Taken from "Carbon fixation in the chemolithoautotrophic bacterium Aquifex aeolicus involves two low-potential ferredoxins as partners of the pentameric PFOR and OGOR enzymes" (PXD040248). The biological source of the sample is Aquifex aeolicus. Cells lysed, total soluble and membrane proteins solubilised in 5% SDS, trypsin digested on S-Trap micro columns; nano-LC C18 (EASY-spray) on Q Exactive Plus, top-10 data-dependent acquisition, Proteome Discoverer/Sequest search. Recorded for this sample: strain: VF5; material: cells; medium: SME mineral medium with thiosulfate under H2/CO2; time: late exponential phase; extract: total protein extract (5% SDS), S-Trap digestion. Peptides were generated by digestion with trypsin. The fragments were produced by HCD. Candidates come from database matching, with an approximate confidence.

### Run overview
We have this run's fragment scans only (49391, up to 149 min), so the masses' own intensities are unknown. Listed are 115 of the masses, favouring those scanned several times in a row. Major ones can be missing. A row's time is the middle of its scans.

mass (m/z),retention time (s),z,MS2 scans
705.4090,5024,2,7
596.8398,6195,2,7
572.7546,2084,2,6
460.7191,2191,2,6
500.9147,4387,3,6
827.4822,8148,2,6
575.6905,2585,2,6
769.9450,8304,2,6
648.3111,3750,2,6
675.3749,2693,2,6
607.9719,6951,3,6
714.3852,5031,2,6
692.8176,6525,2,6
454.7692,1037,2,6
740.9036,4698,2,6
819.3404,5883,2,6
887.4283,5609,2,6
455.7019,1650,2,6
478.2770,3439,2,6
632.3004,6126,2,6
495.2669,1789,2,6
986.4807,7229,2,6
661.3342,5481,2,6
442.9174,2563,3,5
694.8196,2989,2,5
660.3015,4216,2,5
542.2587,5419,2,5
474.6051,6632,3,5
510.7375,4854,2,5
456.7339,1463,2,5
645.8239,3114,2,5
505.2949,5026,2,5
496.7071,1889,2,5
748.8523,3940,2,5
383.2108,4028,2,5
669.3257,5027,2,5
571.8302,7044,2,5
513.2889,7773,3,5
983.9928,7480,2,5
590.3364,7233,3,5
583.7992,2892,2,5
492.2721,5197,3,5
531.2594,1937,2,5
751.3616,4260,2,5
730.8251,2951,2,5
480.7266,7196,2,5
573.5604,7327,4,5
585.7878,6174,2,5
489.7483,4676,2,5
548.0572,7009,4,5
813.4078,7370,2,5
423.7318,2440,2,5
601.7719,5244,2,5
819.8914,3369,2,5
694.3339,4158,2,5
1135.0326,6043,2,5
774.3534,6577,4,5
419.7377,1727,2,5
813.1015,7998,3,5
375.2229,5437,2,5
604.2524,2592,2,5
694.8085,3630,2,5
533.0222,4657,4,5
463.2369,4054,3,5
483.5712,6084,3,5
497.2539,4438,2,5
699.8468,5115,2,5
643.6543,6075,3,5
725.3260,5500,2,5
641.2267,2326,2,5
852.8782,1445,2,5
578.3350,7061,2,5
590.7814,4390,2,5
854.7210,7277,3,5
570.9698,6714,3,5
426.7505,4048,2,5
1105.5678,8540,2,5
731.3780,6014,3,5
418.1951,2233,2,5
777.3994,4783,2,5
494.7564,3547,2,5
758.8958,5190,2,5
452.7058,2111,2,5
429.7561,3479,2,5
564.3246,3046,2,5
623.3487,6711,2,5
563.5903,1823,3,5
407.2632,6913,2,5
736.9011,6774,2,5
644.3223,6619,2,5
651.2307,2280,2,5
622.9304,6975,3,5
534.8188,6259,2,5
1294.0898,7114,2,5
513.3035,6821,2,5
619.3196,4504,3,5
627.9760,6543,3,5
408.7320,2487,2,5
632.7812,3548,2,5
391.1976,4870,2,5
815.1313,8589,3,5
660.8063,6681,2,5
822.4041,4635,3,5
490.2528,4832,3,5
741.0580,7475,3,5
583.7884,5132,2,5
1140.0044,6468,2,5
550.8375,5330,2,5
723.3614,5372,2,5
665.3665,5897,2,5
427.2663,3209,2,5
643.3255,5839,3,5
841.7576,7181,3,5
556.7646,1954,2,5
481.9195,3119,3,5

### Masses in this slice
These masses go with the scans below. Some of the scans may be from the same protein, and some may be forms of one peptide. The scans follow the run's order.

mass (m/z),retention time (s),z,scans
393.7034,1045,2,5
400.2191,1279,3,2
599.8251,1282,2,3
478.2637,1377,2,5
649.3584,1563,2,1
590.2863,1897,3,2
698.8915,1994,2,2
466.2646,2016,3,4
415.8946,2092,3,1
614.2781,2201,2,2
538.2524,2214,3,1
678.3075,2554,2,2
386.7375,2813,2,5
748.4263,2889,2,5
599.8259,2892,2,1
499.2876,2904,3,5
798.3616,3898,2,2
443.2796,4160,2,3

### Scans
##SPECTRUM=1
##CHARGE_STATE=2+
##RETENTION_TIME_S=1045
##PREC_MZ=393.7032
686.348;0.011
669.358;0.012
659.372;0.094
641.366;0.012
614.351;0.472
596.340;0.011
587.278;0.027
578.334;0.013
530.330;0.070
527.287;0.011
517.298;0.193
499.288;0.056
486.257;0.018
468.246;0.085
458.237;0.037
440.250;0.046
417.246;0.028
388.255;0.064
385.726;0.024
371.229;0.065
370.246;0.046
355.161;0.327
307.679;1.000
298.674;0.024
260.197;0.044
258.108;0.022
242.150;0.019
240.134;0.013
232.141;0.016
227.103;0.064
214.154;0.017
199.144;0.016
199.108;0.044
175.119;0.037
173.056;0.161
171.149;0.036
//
Sequences that fit: {"GDPEQIK": "95%"}
Annotated peaks: 260.20 y2 | 388.26 y3 | 517.30 y4 | 614.35 y5 | 307.68 y5(2+) | 173.06 b2 | 370.25 y3-H2O | 371.23 y3-NH3 | 499.29 y4-H2O | 596.34 y5-H2O | 298.67 y5-H2O(2+) | 199.11 int. PE-CO | 214.15 int. QI-CO | 227.10 int. PE | 242.15 int. QI | 258.11 int. EQ | 355.16 int. PEQ | 468.25 int. PEQI

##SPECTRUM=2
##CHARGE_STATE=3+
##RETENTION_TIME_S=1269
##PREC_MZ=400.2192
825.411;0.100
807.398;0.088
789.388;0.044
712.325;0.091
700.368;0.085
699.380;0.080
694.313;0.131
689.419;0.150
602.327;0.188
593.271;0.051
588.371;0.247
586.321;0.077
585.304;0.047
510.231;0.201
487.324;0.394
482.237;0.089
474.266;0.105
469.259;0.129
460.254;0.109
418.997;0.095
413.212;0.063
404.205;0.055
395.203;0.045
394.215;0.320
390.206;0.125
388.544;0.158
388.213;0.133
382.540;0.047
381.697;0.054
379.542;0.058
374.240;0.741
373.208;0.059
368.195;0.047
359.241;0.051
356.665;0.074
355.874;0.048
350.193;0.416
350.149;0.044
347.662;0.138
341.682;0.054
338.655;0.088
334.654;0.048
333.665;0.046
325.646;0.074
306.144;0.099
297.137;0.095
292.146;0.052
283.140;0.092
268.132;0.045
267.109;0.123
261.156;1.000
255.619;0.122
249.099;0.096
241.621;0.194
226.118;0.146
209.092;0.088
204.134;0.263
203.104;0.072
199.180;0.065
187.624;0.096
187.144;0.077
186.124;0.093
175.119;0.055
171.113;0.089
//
Sequences that fit: {"DKEHTTIIGGK": "99%"}
Annotated peaks: 204.13 y2 | 261.16 y3 | 374.24 y4 | 187.62 y4(2+) | 487.32 y5 | 588.37 y6 | 689.42 y7 | 510.23 b4 | 255.62 b4(2+) | 306.14 b5(2+) | 712.33 b6 | 356.67 b6(2+) | 825.41 b7 | 413.21 b7(2+) | 186.12 y2-H2O | 469.26 y9-H2O(2+) | 226.12 b2-H2O | 593.27 b5-H2O | 297.14 b5-H2O(2+) | 694.31 b6-H2O | 347.66 b6-H2O(2+) | 807.40 b7-H2O | 404.21 b7-H2O(2+) | 482.24 a4 | 394.22 precursor-H2O(3+) | 171.11 int. IG | 203.10 int. TT | 249.10 int. EH-H2O | 267.11 int. EH | 395.20 int. KEH

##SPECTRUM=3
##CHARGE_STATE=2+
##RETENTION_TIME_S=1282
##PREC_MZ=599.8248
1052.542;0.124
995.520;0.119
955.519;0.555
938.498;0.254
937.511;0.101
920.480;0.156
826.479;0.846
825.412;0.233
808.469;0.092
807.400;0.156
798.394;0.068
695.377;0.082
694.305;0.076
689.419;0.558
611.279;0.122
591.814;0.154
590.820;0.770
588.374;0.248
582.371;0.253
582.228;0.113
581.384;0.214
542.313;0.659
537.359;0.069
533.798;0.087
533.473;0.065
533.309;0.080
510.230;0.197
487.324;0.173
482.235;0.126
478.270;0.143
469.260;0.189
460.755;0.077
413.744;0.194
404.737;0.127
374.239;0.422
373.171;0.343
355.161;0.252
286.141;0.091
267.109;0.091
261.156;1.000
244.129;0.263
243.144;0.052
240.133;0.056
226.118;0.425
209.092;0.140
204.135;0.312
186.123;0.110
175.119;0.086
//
The same neutral mass as scan 2, in a different charge state and at about the same time. Recurring here: that scan's b4, b7, y2, y3, y4, y5, y6 and y7.
Sequences that fit: {"DKEHTTIIGGK": "99%"}
Annotated peaks: 204.14 y2 | 261.16 y3 | 374.24 y4 | 487.32 y5 | 588.37 y6 | 689.42 y7 | 826.48 y8 | 413.74 y8(2+) | 955.52 y9 | 478.27 y9(2+) | 542.31 y10(2+) | 244.13 b2 | 373.17 b3 | 510.23 b4 | 611.28 b5 | 825.41 b7 | 938.50 b8 | 995.52 b9 | 1052.54 b10 | 186.12 y2-H2O | 243.14 y3-H2O | 808.47 y8-H2O | 404.74 y8-H2O(2+) | 937.51 y9-H2O | 469.26 y9-H2O(2+) | 533.31 y10-H2O(2+) | 533.80 y10-NH3(2+) | 226.12 b2-H2O | 355.16 b3-H2O | 807.40 b7-H2O | 920.48 b8-H2O | 482.24 a4 | 590.82 precursor-H2O(2+) | 267.11 int. EH

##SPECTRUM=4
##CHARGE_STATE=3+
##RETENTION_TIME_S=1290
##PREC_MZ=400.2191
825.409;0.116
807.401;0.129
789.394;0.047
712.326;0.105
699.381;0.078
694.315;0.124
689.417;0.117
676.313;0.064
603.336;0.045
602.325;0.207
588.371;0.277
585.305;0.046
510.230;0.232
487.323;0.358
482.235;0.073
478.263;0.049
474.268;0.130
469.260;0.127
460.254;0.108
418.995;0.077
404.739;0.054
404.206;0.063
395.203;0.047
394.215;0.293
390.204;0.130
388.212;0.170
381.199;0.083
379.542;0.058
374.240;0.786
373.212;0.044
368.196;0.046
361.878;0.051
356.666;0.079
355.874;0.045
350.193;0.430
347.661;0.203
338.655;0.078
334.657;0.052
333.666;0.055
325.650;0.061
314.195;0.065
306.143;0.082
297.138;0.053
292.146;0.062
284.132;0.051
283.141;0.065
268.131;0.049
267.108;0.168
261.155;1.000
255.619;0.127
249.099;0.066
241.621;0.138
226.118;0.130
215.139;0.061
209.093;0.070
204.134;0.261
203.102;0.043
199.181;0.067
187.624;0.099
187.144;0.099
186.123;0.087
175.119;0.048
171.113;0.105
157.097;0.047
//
Same precursor as scan 2 and at about the same time. Shared peaks include scan 2's b7, y2, y3, y4, y4(2+), y5, y6 and y7.
Sequences that fit: {"DKEHTTIIGGK": "99%"}
Annotated peaks: 204.13 y2 | 261.16 y3 | 374.24 y4 | 187.62 y4(2+) | 487.32 y5 | 588.37 y6 | 689.42 y7 | 478.26 y9(2+) | 361.88 y10(3+) | 510.23 b4 | 255.62 b4(2+) | 306.14 b5(2+) | 712.33 b6 | 356.67 b6(2+) | 825.41 b7 | 186.12 y2-H2O | 404.74 y8-H2O(2+) | 469.26 y9-H2O(2+) | 226.12 b2-H2O | 297.14 b5-H2O(2+) | 694.32 b6-H2O | 347.66 b6-H2O(2+) | 807.40 b7-H2O | 404.21 b7-H2O(2+) | 482.24 a4 | 394.22 precursor-H2O(3+) | 171.11 int. IG | 187.14 int. TI-CO | 203.10 int. TT | 215.14 int. TI | 249.10 int. EH-H2O | 267.11 int. EH | 395.20 int. KEH

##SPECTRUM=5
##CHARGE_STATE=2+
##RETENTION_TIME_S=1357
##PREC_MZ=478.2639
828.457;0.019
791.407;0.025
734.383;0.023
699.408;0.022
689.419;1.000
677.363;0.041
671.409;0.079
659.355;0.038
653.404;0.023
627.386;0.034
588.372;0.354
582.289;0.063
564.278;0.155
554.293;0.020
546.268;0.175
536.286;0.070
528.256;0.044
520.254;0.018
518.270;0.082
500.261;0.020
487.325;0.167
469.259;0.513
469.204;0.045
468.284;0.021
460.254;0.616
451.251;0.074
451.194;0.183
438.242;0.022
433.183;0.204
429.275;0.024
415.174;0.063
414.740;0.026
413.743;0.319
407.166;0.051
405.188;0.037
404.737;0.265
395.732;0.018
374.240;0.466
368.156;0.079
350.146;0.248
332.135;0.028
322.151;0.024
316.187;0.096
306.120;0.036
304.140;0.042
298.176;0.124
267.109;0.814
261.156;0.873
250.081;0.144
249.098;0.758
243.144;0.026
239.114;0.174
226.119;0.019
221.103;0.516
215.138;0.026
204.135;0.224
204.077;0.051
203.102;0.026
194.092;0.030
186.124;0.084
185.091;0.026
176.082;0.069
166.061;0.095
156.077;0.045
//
Against scan 3, the neutral mass is about 243.12 Da lighter. Recurring here: that scan's y2, y3, y4, y5, y6, y7 and y8(2+). Moved by the same mass: that scan's b4 to 267.11 (b2 here), b5 to 368.16 (b3 here), b7 to 582.29 (b5 here).
Sequences that fit: {"EHTTIIGGK": "99%"}
Annotated peaks: 204.14 y2 | 261.16 y3 | 374.24 y4 | 487.33 y5 | 588.37 y6 | 689.42 y7 | 413.74 y8(2+) | 267.11 b2 | 368.16 b3 | 469.20 b4 | 582.29 b5 | 186.12 y2-H2O | 243.14 y3-H2O | 671.41 y7-H2O | 404.74 y8-H2O(2+) | 249.10 b2-H2O | 350.15 b3-H2O | 451.19 b4-H2O | 564.28 b5-H2O | 677.36 b6-H2O | 734.38 b7-H2O | 791.41 b8-H2O | 239.11 a2 | 554.29 a5 | 469.26 precursor-H2O(2+) | 185.09 int. TT-H2O | 203.10 int. TT | 215.14 int. TI | 298.18 int. TTI-H2O | 316.19 int. TTI

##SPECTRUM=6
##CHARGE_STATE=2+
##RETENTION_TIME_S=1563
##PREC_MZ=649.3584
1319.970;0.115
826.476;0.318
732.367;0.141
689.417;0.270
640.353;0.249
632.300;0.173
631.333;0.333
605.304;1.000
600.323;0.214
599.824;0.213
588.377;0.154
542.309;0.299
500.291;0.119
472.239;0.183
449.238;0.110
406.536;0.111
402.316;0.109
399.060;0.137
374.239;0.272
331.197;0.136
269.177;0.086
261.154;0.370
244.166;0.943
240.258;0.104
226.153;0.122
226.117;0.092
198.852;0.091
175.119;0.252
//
Relative to scan 2, the neutral mass is about 99.07 Da heavier. Recurring here: that scan's y3, y4 and y7.
Sequences that fit: {"VDKEHTTIIGGK": "99%"}
Annotated peaks: 261.15 y3 | 374.24 y4 | 689.42 y7 | 826.48 y8 | 542.31 y10(2+) | 599.82 y11(2+) | 472.24 b4 | 640.35 precursor-H2O(2+) | 600.32 y11(2+)+i

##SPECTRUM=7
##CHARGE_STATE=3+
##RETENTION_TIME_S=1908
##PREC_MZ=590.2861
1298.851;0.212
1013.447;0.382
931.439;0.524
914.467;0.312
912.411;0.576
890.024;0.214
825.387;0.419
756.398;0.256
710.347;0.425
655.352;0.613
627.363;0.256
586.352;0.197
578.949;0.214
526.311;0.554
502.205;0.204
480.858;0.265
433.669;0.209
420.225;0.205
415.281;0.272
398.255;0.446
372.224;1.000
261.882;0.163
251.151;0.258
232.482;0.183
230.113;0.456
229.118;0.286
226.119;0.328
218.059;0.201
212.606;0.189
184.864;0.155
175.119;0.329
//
Sequences that fit: {"RQIQETTSDYDREK": "99%"}
Annotated peaks: 710.35 y5 | 825.39 y6 | 912.41 y7 | 1013.45 y8 | 398.26 b3 | 526.31 b4 | 655.35 b5 | 756.40 b6 | 420.23 b7-H2O(2+)

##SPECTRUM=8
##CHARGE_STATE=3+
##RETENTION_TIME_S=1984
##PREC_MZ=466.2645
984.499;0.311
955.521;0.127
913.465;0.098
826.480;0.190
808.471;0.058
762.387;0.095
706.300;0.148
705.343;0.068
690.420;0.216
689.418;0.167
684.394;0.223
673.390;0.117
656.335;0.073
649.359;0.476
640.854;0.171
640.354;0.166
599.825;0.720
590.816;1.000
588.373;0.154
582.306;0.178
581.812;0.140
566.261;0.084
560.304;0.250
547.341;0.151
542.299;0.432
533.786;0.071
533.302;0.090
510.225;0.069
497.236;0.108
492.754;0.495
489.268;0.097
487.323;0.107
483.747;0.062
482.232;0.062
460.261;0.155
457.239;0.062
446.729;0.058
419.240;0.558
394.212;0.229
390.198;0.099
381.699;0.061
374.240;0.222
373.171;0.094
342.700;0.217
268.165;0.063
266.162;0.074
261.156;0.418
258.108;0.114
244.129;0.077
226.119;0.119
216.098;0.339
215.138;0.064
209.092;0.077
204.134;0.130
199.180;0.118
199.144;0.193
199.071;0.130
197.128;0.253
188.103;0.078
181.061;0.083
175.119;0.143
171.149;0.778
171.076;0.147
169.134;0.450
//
Compared with scan 6, this peptide measures about 99.07 Da heavier. The peaks in common include that scan's y3, y4, y7, y8 and y11(2+).
Sequences that fit: {"VVDKEHTTIIGGK": "99%"}
Annotated peaks: 204.13 y2 | 261.16 y3 | 374.24 y4 | 487.32 y5 | 588.37 y6 | 689.42 y7 | 826.48 y8 | 955.52 y9 | 599.83 y11(2+) | 649.36 y12(2+) | 199.14 b2 | 244.13 y3-NH3 | 808.47 y8-H2O | 533.30 y10-H2O(2+) | 590.82 y11-H2O(2+) | 640.35 y12-H2O(2+) | 446.73 b8-H2O(2+) | 560.30 b10-NH3(2+) | 171.15 a2 | 460.26 precursor-H2O(3+) | 197.13 int. TI-H2O | 215.14 int. TI | 373.17 int. DKE | 640.85 y12-H2O(2+)+i

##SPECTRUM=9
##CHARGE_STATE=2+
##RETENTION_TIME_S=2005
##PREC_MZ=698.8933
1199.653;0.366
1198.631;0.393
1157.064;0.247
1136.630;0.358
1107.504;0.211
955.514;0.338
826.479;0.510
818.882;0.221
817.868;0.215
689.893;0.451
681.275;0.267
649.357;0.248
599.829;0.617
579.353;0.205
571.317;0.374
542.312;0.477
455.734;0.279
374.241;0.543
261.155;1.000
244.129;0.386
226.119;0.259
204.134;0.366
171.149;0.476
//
Same neutral mass as scan 8, at another charge and at about the same time. Recurring here: that scan's y2, y3, y4, y8, y9, y11(2+) and y12(2+).
Sequences that fit: {"VVDKEHTTIIGGK": "99%"}
Annotated peaks: 204.13 y2 | 261.16 y3 | 374.24 y4 | 826.48 y8 | 955.51 y9 | 542.31 y10(2+) | 1198.63 y11 | 599.83 y11(2+) | 649.36 y12(2+) | 571.32 b5 | 455.73 b8(2+) | 1136.63 b10 | 244.13 y3-NH3 | 171.15 a2 | 689.89 precursor-H2O(2+)

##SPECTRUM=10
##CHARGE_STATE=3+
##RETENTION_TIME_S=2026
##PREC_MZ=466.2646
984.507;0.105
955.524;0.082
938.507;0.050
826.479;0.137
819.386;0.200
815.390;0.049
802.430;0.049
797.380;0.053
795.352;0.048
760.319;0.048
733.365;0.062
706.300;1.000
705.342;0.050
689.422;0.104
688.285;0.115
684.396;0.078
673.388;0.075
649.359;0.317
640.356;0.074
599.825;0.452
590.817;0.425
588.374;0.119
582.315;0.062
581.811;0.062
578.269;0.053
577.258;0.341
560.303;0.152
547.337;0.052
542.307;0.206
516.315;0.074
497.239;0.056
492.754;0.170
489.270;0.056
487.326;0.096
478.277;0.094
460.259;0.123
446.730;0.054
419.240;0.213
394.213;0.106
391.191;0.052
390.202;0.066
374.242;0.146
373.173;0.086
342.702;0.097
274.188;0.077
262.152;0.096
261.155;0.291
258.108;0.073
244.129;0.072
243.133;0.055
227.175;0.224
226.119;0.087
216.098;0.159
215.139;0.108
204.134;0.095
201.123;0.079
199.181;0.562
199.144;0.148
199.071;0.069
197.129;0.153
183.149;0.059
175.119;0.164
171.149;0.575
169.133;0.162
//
The same neutral mass as scan 9, in a different charge state and at about the same time. Shared peaks include scan 9's y2, y3, y4, y8, y9, y10(2+), y11(2+) and y12(2+).
Sequences that fit: {"VVDKEHTTIIGGK": "99%"}
Annotated peaks: 204.13 y2 | 261.16 y3 | 374.24 y4 | 487.33 y5 | 588.37 y6 | 689.42 y7 | 826.48 y8 | 955.52 y9 | 542.31 y10(2+) | 599.83 y11(2+) | 649.36 y12(2+) | 199.14 b2 | 244.13 y3-NH3 | 938.51 y9-NH3 | 590.82 y11-H2O(2+) | 640.36 y12-H2O(2+) | 446.73 b8-H2O(2+) | 560.30 b10-NH3(2+) | 171.15 a2 | 460.26 precursor-H2O(3+) | 373.17 int. DKE

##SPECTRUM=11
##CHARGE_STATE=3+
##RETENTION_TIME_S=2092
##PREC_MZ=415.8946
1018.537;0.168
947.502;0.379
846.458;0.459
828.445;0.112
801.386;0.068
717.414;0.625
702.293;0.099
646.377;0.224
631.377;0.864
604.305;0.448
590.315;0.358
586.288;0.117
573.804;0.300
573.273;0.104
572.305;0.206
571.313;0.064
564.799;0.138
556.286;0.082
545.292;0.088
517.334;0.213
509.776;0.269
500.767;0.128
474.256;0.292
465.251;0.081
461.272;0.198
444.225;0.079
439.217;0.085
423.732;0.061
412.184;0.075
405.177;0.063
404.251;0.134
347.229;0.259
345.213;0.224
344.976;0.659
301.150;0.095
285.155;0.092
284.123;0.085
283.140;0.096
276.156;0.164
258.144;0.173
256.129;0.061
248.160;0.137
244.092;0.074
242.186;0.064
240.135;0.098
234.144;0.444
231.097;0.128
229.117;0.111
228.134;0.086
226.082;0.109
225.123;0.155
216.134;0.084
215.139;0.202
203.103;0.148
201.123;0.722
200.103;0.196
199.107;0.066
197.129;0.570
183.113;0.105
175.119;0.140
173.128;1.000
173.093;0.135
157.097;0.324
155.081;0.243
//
Sequences that fit: {"VGAATEAELKEK": "99%"}
Annotated peaks: 276.16 y2 | 404.25 y3 | 517.33 y4 | 646.38 y5 | 717.41 y6 | 846.46 y7 | 423.73 y7(2+) | 947.50 y8 | 474.26 y8(2+) | 1018.54 y9 | 509.78 y9(2+) | 545.29 y10(2+) | 573.80 y11(2+) | 157.10 b2 | 228.13 b3 | 258.14 y2-H2O | 828.45 y7-H2O | 465.25 y8-H2O(2+) | 500.77 y9-H2O(2+) | 564.80 y11-H2O(2+) | 200.10 int. GAA | 301.15 int. GAAT

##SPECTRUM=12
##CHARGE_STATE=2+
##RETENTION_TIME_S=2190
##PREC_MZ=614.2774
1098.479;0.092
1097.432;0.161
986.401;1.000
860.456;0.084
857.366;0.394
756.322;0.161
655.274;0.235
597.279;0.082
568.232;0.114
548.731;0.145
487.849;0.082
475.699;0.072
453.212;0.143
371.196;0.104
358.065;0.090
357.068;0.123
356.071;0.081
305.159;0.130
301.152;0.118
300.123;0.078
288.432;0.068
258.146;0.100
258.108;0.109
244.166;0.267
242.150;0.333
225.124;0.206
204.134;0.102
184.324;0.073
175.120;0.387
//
Sequences that fit: {"IQETTSDYDR": "99%"}
Annotated peaks: 175.12 y1 | 453.21 y3 | 568.23 y4 | 655.27 y5 | 756.32 y6 | 857.37 y7 | 986.40 y8 | 242.15 b2 | 371.20 b3 | 1097.43 y9-NH3 | 548.73 y9-H2O(2+) | 225.12 b2-NH3 | 258.11 int. QE

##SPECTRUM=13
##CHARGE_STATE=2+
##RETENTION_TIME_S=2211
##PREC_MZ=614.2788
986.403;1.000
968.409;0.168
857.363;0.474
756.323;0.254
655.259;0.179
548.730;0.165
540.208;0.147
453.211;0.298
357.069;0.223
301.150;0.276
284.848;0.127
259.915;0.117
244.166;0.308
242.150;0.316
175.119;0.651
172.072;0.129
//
Same precursor as scan 12 and at about the same time. Shared peaks include scan 12's b2, y1, y3, y5, y6, y7 and y8.
Sequences that fit: {"IQETTSDYDR": "99%"}
Annotated peaks: 175.12 y1 | 453.21 y3 | 655.26 y5 | 756.32 y6 | 857.36 y7 | 986.40 y8 | 242.15 b2 | 968.41 y8-H2O | 548.73 y9-H2O(2+)

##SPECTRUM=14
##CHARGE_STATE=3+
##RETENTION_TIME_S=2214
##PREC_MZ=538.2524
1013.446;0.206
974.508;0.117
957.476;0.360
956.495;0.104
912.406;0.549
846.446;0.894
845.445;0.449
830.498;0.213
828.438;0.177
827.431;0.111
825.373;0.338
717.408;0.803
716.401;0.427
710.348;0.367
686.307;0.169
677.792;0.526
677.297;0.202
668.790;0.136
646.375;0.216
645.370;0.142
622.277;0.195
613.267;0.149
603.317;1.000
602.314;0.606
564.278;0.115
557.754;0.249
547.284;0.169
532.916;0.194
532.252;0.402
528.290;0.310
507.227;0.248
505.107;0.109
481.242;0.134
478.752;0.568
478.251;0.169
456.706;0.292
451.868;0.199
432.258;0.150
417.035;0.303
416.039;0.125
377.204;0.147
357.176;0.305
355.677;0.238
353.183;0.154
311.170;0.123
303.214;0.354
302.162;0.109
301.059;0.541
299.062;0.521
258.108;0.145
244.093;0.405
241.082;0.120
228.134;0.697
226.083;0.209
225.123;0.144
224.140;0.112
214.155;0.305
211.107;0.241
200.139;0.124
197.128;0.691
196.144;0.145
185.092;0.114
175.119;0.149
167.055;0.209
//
Against scan 7, this peptide measures about 156.10 Da lighter. Recurring here: scan 7's y5, y6, y7 and y8.
Sequences that fit: {"QIQETTSDYDREK": "99%"}
Annotated peaks: 432.26 y3 | 547.28 y4 | 710.35 y5 | 355.68 y5(2+) | 825.37 y6 | 912.41 y7 | 456.71 y7(2+) | 1013.45 y8 | 507.23 y8(2+) | 557.75 y9(2+) | 622.28 y10(2+) | 686.31 y11(2+) | 613.27 y10-H2O(2+) | 677.30 y11-H2O(2+) | 677.79 y11-NH3(2+) | 224.14 b2-H2O | 225.12 b2-NH3 | 353.18 b3-NH3 | 481.24 b4-H2O | 214.16 a2 | 532.25 precursor-H2O(3+)

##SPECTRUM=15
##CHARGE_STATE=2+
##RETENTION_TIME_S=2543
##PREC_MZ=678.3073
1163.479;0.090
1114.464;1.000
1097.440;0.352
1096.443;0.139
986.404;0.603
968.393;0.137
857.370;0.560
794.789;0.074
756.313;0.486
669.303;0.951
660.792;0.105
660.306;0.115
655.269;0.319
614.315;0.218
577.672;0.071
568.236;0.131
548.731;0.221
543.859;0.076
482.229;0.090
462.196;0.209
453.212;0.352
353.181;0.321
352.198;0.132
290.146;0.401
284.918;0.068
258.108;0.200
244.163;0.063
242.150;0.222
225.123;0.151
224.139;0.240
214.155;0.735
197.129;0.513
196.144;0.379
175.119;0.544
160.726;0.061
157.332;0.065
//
Against scan 13, the neutral mass is about 128.06 Da heavier. Recurring here: scan 13's y1, y3, y5, y6, y7 and y8.
Sequences that fit: {"QIQETTSDYDR": "99%"}
Annotated peaks: 175.12 y1 | 290.15 y2 | 453.21 y3 | 568.24 y4 | 655.27 y5 | 756.31 y6 | 857.37 y7 | 986.40 y8 | 1114.46 y9 | 242.15 b2 | 968.39 y8-H2O | 1096.44 y9-H2O | 1097.44 y9-NH3 | 548.73 y9-H2O(2+) | 224.14 b2-H2O | 225.12 b2-NH3 | 352.20 b3-H2O | 353.18 b3-NH3 | 482.23 b4-NH3 | 1163.48 b10-H2O | 214.16 a2 | 669.30 precursor-H2O(2+) | 258.11 int. QE

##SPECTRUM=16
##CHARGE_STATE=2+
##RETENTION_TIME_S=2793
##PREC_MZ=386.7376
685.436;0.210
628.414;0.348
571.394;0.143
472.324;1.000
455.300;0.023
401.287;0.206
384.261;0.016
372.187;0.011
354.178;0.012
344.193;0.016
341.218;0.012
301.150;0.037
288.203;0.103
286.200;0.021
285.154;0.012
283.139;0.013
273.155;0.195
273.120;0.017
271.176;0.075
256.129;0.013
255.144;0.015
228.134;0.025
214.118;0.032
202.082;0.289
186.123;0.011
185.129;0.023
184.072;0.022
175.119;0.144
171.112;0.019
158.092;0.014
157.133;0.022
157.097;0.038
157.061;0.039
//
Sequences that fit: {"SGGVAIIR": "99%"}
Annotated peaks: 175.12 y1 | 288.20 y2 | 401.29 y3 | 472.32 y4 | 571.39 y5 | 286.20 y5(2+) | 628.41 y6 | 685.44 y7 | 202.08 b3 | 301.15 b4 | 372.19 b5 | 158.09 y1-NH3 | 271.18 y2-NH3 | 384.26 y3-NH3 | 455.30 y4-NH3 | 184.07 b3-H2O | 283.14 b4-H2O | 354.18 b5-H2O | 273.16 a4 | 344.19 a5 | 157.10 int. GV | 157.13 int. AI-CO | 171.11 int. VA | 185.13 int. AI | 214.12 int. GGV | 228.13 int. GVA | 285.15 int. GGVA | 341.22 int. GVAI

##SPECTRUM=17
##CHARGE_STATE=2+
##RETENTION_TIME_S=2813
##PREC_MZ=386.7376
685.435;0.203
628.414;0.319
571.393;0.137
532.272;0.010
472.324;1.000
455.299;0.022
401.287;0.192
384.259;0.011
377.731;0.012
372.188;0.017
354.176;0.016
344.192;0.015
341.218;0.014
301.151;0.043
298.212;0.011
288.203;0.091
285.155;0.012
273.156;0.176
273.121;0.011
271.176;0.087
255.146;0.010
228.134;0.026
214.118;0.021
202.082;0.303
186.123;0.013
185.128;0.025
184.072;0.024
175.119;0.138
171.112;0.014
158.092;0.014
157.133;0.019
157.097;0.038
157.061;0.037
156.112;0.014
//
The same precursor as scan 16 and at about the same time. The peaks in common include that scan's b5, y1, y2, y3, y4, y5, y6 and y7.
Sequences that fit: {"SGGVAIIR": "99%"}
Annotated peaks: 175.12 y1 | 288.20 y2 | 401.29 y3 | 472.32 y4 | 571.39 y5 | 628.41 y6 | 685.44 y7 | 202.08 b3 | 301.15 b4 | 372.19 b5 | 158.09 y1-NH3 | 271.18 y2-NH3 | 384.26 y3-NH3 | 455.30 y4-NH3 | 184.07 b3-H2O | 354.18 b5-H2O | 273.16 a4 | 344.19 a5 | 377.73 precursor-H2O(2+) | 157.10 int. GV | 157.13 int. AI-CO | 171.11 int. VA | 185.13 int. AI | 214.12 int. GGV | 228.13 int. GVA | 285.16 int. GGVA | 298.21 int. AII | 341.22 int. GVAI

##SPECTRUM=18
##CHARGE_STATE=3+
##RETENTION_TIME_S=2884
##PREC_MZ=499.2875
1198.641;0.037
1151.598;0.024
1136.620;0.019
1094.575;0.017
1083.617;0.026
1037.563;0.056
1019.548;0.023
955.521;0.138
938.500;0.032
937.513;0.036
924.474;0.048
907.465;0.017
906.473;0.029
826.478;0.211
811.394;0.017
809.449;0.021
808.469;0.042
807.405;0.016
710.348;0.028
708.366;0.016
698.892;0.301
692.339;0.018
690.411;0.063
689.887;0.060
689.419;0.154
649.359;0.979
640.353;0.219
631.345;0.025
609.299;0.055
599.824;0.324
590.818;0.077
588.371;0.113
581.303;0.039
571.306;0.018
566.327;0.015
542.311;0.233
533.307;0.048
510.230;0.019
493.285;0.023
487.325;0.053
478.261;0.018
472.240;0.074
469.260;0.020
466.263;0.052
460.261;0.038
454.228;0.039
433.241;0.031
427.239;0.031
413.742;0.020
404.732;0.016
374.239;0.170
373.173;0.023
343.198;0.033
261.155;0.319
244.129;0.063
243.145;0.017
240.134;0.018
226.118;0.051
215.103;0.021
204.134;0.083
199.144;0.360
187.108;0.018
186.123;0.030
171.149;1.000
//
Against scan 9, this peptide measures about 99.07 Da heavier. Shared peaks include scan 9's y3, y4, y8, y9, y10(2+), y11, y11(2+) and y12(2+).
Sequences that fit: {"VVVDKEHTTIIGGK": "99%"}
Annotated peaks: 204.13 y2 | 261.16 y3 | 374.24 y4 | 487.33 y5 | 588.37 y6 | 689.42 y7 | 826.48 y8 | 413.74 y8(2+) | 955.52 y9 | 478.26 y9(2+) | 1083.62 y10 | 542.31 y10(2+) | 1198.64 y11 | 599.82 y11(2+) | 649.36 y12(2+) | 433.24 y12(3+) | 698.89 y13(2+) | 466.26 y13(3+) | 199.14 b2 | 186.12 y2-H2O | 187.11 y2-NH3 | 243.15 y3-H2O | 244.13 y3-NH3 | 808.47 y8-H2O | 809.45 y8-NH3 | 937.51 y9-H2O | 938.50 y9-NH3 | 469.26 y9-H2O(2+) | 533.31 y10-H2O(2+) | 590.82 y11-H2O(2+) | 640.35 y12-H2O(2+) | 689.89 y13-H2O(2+) | 171.15 a2 | 493.29 precursor-H2O(3+) | 215.10 int. VD | 343.20 int. VDK | 373.17 int. DKE | 472.24 int. VDKE | 510.23 int. DKEH

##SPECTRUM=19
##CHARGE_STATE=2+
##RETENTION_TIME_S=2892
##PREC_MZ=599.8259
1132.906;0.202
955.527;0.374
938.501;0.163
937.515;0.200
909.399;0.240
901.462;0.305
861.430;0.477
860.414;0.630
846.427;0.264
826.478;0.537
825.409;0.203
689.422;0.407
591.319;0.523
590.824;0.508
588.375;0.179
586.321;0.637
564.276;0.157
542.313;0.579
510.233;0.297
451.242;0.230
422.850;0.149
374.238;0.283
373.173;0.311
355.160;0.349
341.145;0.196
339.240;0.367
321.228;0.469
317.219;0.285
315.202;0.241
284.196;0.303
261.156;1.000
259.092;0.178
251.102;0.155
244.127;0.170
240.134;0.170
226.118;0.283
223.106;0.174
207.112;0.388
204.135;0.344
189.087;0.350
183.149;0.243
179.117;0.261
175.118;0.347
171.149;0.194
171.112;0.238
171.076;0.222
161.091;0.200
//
Same neutral mass as scan 2, at another charge, but 27 min later. Shared peaks include scan 2's b4, b7, y2, y3, y4, y6 and y7.
Sequences that fit: {"DKEHTTIIGGK": "99%"}
Annotated peaks: 204.14 y2 | 261.16 y3 | 374.24 y4 | 588.38 y6 | 689.42 y7 | 826.48 y8 | 955.53 y9 | 542.31 y10(2+) | 244.13 b2 | 373.17 b3 | 510.23 b4 | 825.41 b7 | 938.50 b8 | 937.52 y9-H2O | 226.12 b2-H2O | 355.16 b3-H2O | 590.82 precursor-H2O(2+) | 591.32 precursor-NH3(2+) | 171.11 int. IG | 284.20 int. IIG

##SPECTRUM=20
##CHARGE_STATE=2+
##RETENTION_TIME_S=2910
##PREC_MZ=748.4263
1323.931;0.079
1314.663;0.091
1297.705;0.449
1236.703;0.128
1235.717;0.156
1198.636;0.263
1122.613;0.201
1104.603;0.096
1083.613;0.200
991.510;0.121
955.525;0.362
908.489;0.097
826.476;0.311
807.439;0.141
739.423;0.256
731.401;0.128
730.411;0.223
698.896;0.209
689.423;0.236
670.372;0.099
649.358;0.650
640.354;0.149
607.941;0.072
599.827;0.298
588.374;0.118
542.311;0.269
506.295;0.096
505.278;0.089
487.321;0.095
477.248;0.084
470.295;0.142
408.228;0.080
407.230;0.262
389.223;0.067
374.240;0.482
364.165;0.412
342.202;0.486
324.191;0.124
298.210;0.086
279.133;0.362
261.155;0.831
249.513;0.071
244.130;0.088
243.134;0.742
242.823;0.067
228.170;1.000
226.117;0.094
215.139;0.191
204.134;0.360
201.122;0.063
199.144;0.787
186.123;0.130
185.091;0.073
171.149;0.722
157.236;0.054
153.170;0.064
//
Same neutral mass as scan 18, at another charge and at about the same time. Shared peaks include scan 18's y8, y9, y10, y10(2+), y11, y11(2+), y12(2+) and y13(2+).
Sequences that fit: {"VVVDKEHTTIIGGK": "99%"}
Annotated peaks: 204.13 y2 | 261.16 y3 | 374.24 y4 | 487.32 y5 | 588.37 y6 | 689.42 y7 | 826.48 y8 | 955.53 y9 | 1083.61 y10 | 542.31 y10(2+) | 1198.64 y11 | 599.83 y11(2+) | 1297.71 y12 | 649.36 y12(2+) | 698.90 y13(2+) | 199.14 b2 | 298.21 b3 | 670.37 b6 | 807.44 b7 | 908.49 b8 | 505.28 b9(2+) | 1122.61 b10 | 1235.72 b11 | 186.12 y2-H2O | 244.13 y3-NH3 | 470.30 y5-NH3 | 640.35 y12-H2O(2+) | 991.51 b9-H2O | 1104.60 b10-H2O | 171.15 a2 | 739.42 precursor-H2O(2+) | 215.14 int. TI

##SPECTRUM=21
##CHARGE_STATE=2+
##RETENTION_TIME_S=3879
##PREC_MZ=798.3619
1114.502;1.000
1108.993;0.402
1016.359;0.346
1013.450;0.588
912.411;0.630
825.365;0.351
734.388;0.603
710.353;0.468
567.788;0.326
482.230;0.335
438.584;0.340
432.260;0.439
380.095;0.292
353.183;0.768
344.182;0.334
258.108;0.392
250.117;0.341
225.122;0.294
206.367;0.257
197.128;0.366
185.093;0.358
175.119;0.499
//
Compared with scan 14, the neutral mass is about 17.03 Da lighter. The peaks in common include scan 14's y3, y5, y6, y7 and y8.
Sequences that fit: {"[Gln->pyro-Glu]-QIQETTSDYDREK": "99%"}
Annotated peaks: 432.26 y3 | 710.35 y5 | 825.37 y6 | 912.41 y7 | 1013.45 y8 | 1114.50 y9 | 225.12 b2 | 353.18 b3 | 482.23 b4 | 197.13 a2 | 258.11 int. QE

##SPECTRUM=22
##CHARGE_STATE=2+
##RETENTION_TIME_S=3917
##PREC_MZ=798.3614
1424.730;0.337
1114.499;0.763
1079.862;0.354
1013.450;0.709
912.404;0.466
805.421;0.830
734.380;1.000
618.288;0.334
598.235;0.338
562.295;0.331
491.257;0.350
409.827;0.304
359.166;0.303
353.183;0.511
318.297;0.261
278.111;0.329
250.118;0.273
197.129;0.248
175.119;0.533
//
The same precursor as scan 21. Recurring here: scan 21's b3, y7, y8 and y9.
Sequences that fit: {"[Gln->pyro-Glu]-QIQETTSDYDREK": "90%"}
Annotated peaks: 912.40 y7 | 1013.45 y8 | 1114.50 y9 | 353.18 b3 | 197.13 a2

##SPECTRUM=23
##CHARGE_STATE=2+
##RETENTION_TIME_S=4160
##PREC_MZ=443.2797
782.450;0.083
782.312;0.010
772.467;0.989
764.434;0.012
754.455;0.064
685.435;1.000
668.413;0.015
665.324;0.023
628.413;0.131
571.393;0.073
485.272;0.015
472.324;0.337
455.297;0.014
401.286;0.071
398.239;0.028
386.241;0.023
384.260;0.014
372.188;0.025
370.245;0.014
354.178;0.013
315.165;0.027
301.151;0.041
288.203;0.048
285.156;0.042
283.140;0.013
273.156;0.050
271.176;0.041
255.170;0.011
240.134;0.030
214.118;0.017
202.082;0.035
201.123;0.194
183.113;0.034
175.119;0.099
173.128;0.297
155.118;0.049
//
Relative to scan 16, this peptide measures about 113.08 Da heavier. Shared peaks include that scan's y1, y2, y3, y4, y5, y6 and y7. Moved by the same mass: scan 16's b3 to 315.17 (b4 here), b5 to 485.27 (b6 here).
Sequences that fit: {"LSGGVAIIR": "99%"}
Annotated peaks: 175.12 y1 | 288.20 y2 | 401.29 y3 | 472.32 y4 | 571.39 y5 | 628.41 y6 | 685.44 y7 | 772.47 y8 | 201.12 b2 | 315.17 b4 | 485.27 b6 | 271.18 y2-NH3 | 384.26 y3-NH3 | 455.30 y4-NH3 | 668.41 y7-NH3 | 754.46 y8-H2O | 183.11 b2-H2O | 240.13 b3-H2O | 173.13 a2 | 202.08 int. SGG | 214.12 int. GGV | 285.16 int. GGVA | 301.15 int. SGGV

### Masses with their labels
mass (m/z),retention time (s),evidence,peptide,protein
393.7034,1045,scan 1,GDPEQIK,groEL
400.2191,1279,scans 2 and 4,DKEHTTIIGGK,groEL
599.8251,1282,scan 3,DKEHTTIIGGK,groEL
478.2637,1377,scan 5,EHTTIIGGK,groEL
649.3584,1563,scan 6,VDKEHTTIIGGK,groEL
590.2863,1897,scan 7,RQIQETTSDYDREK,groEL
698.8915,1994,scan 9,VVDKEHTTIIGGK,groEL
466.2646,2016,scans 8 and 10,VVDKEHTTIIGGK,groEL
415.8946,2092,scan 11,VGAATEAELKEK,groEL
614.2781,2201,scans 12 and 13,IQETTSDYDR,groEL
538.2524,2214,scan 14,QIQETTSDYDREK,groEL
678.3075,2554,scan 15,QIQETTSDYDR,groEL
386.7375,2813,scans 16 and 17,SGGVAIIR,groEL
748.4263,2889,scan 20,VVVDKEHTTIIGGK,groEL
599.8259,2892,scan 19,DKEHTTIIGGK,groEL
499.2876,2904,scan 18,VVVDKEHTTIIGGK,groEL
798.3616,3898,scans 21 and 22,[Gln->pyro-Glu]-QIQETTSDYDREK,groEL
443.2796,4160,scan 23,LSGGVAIIR,groEL

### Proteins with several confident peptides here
- Scans 1, 2, 3, 4, 5, 6, 7, 8, 9, 10, 11, 12, 13, 14, 15, 16, 17, 18, 19, 20, 21, 22 and 23: 13 peptides of Chaperonin GroEL (groEL, O67943). These scans cover residues 323-343, 351-364 and 372-392 of its 545 residues.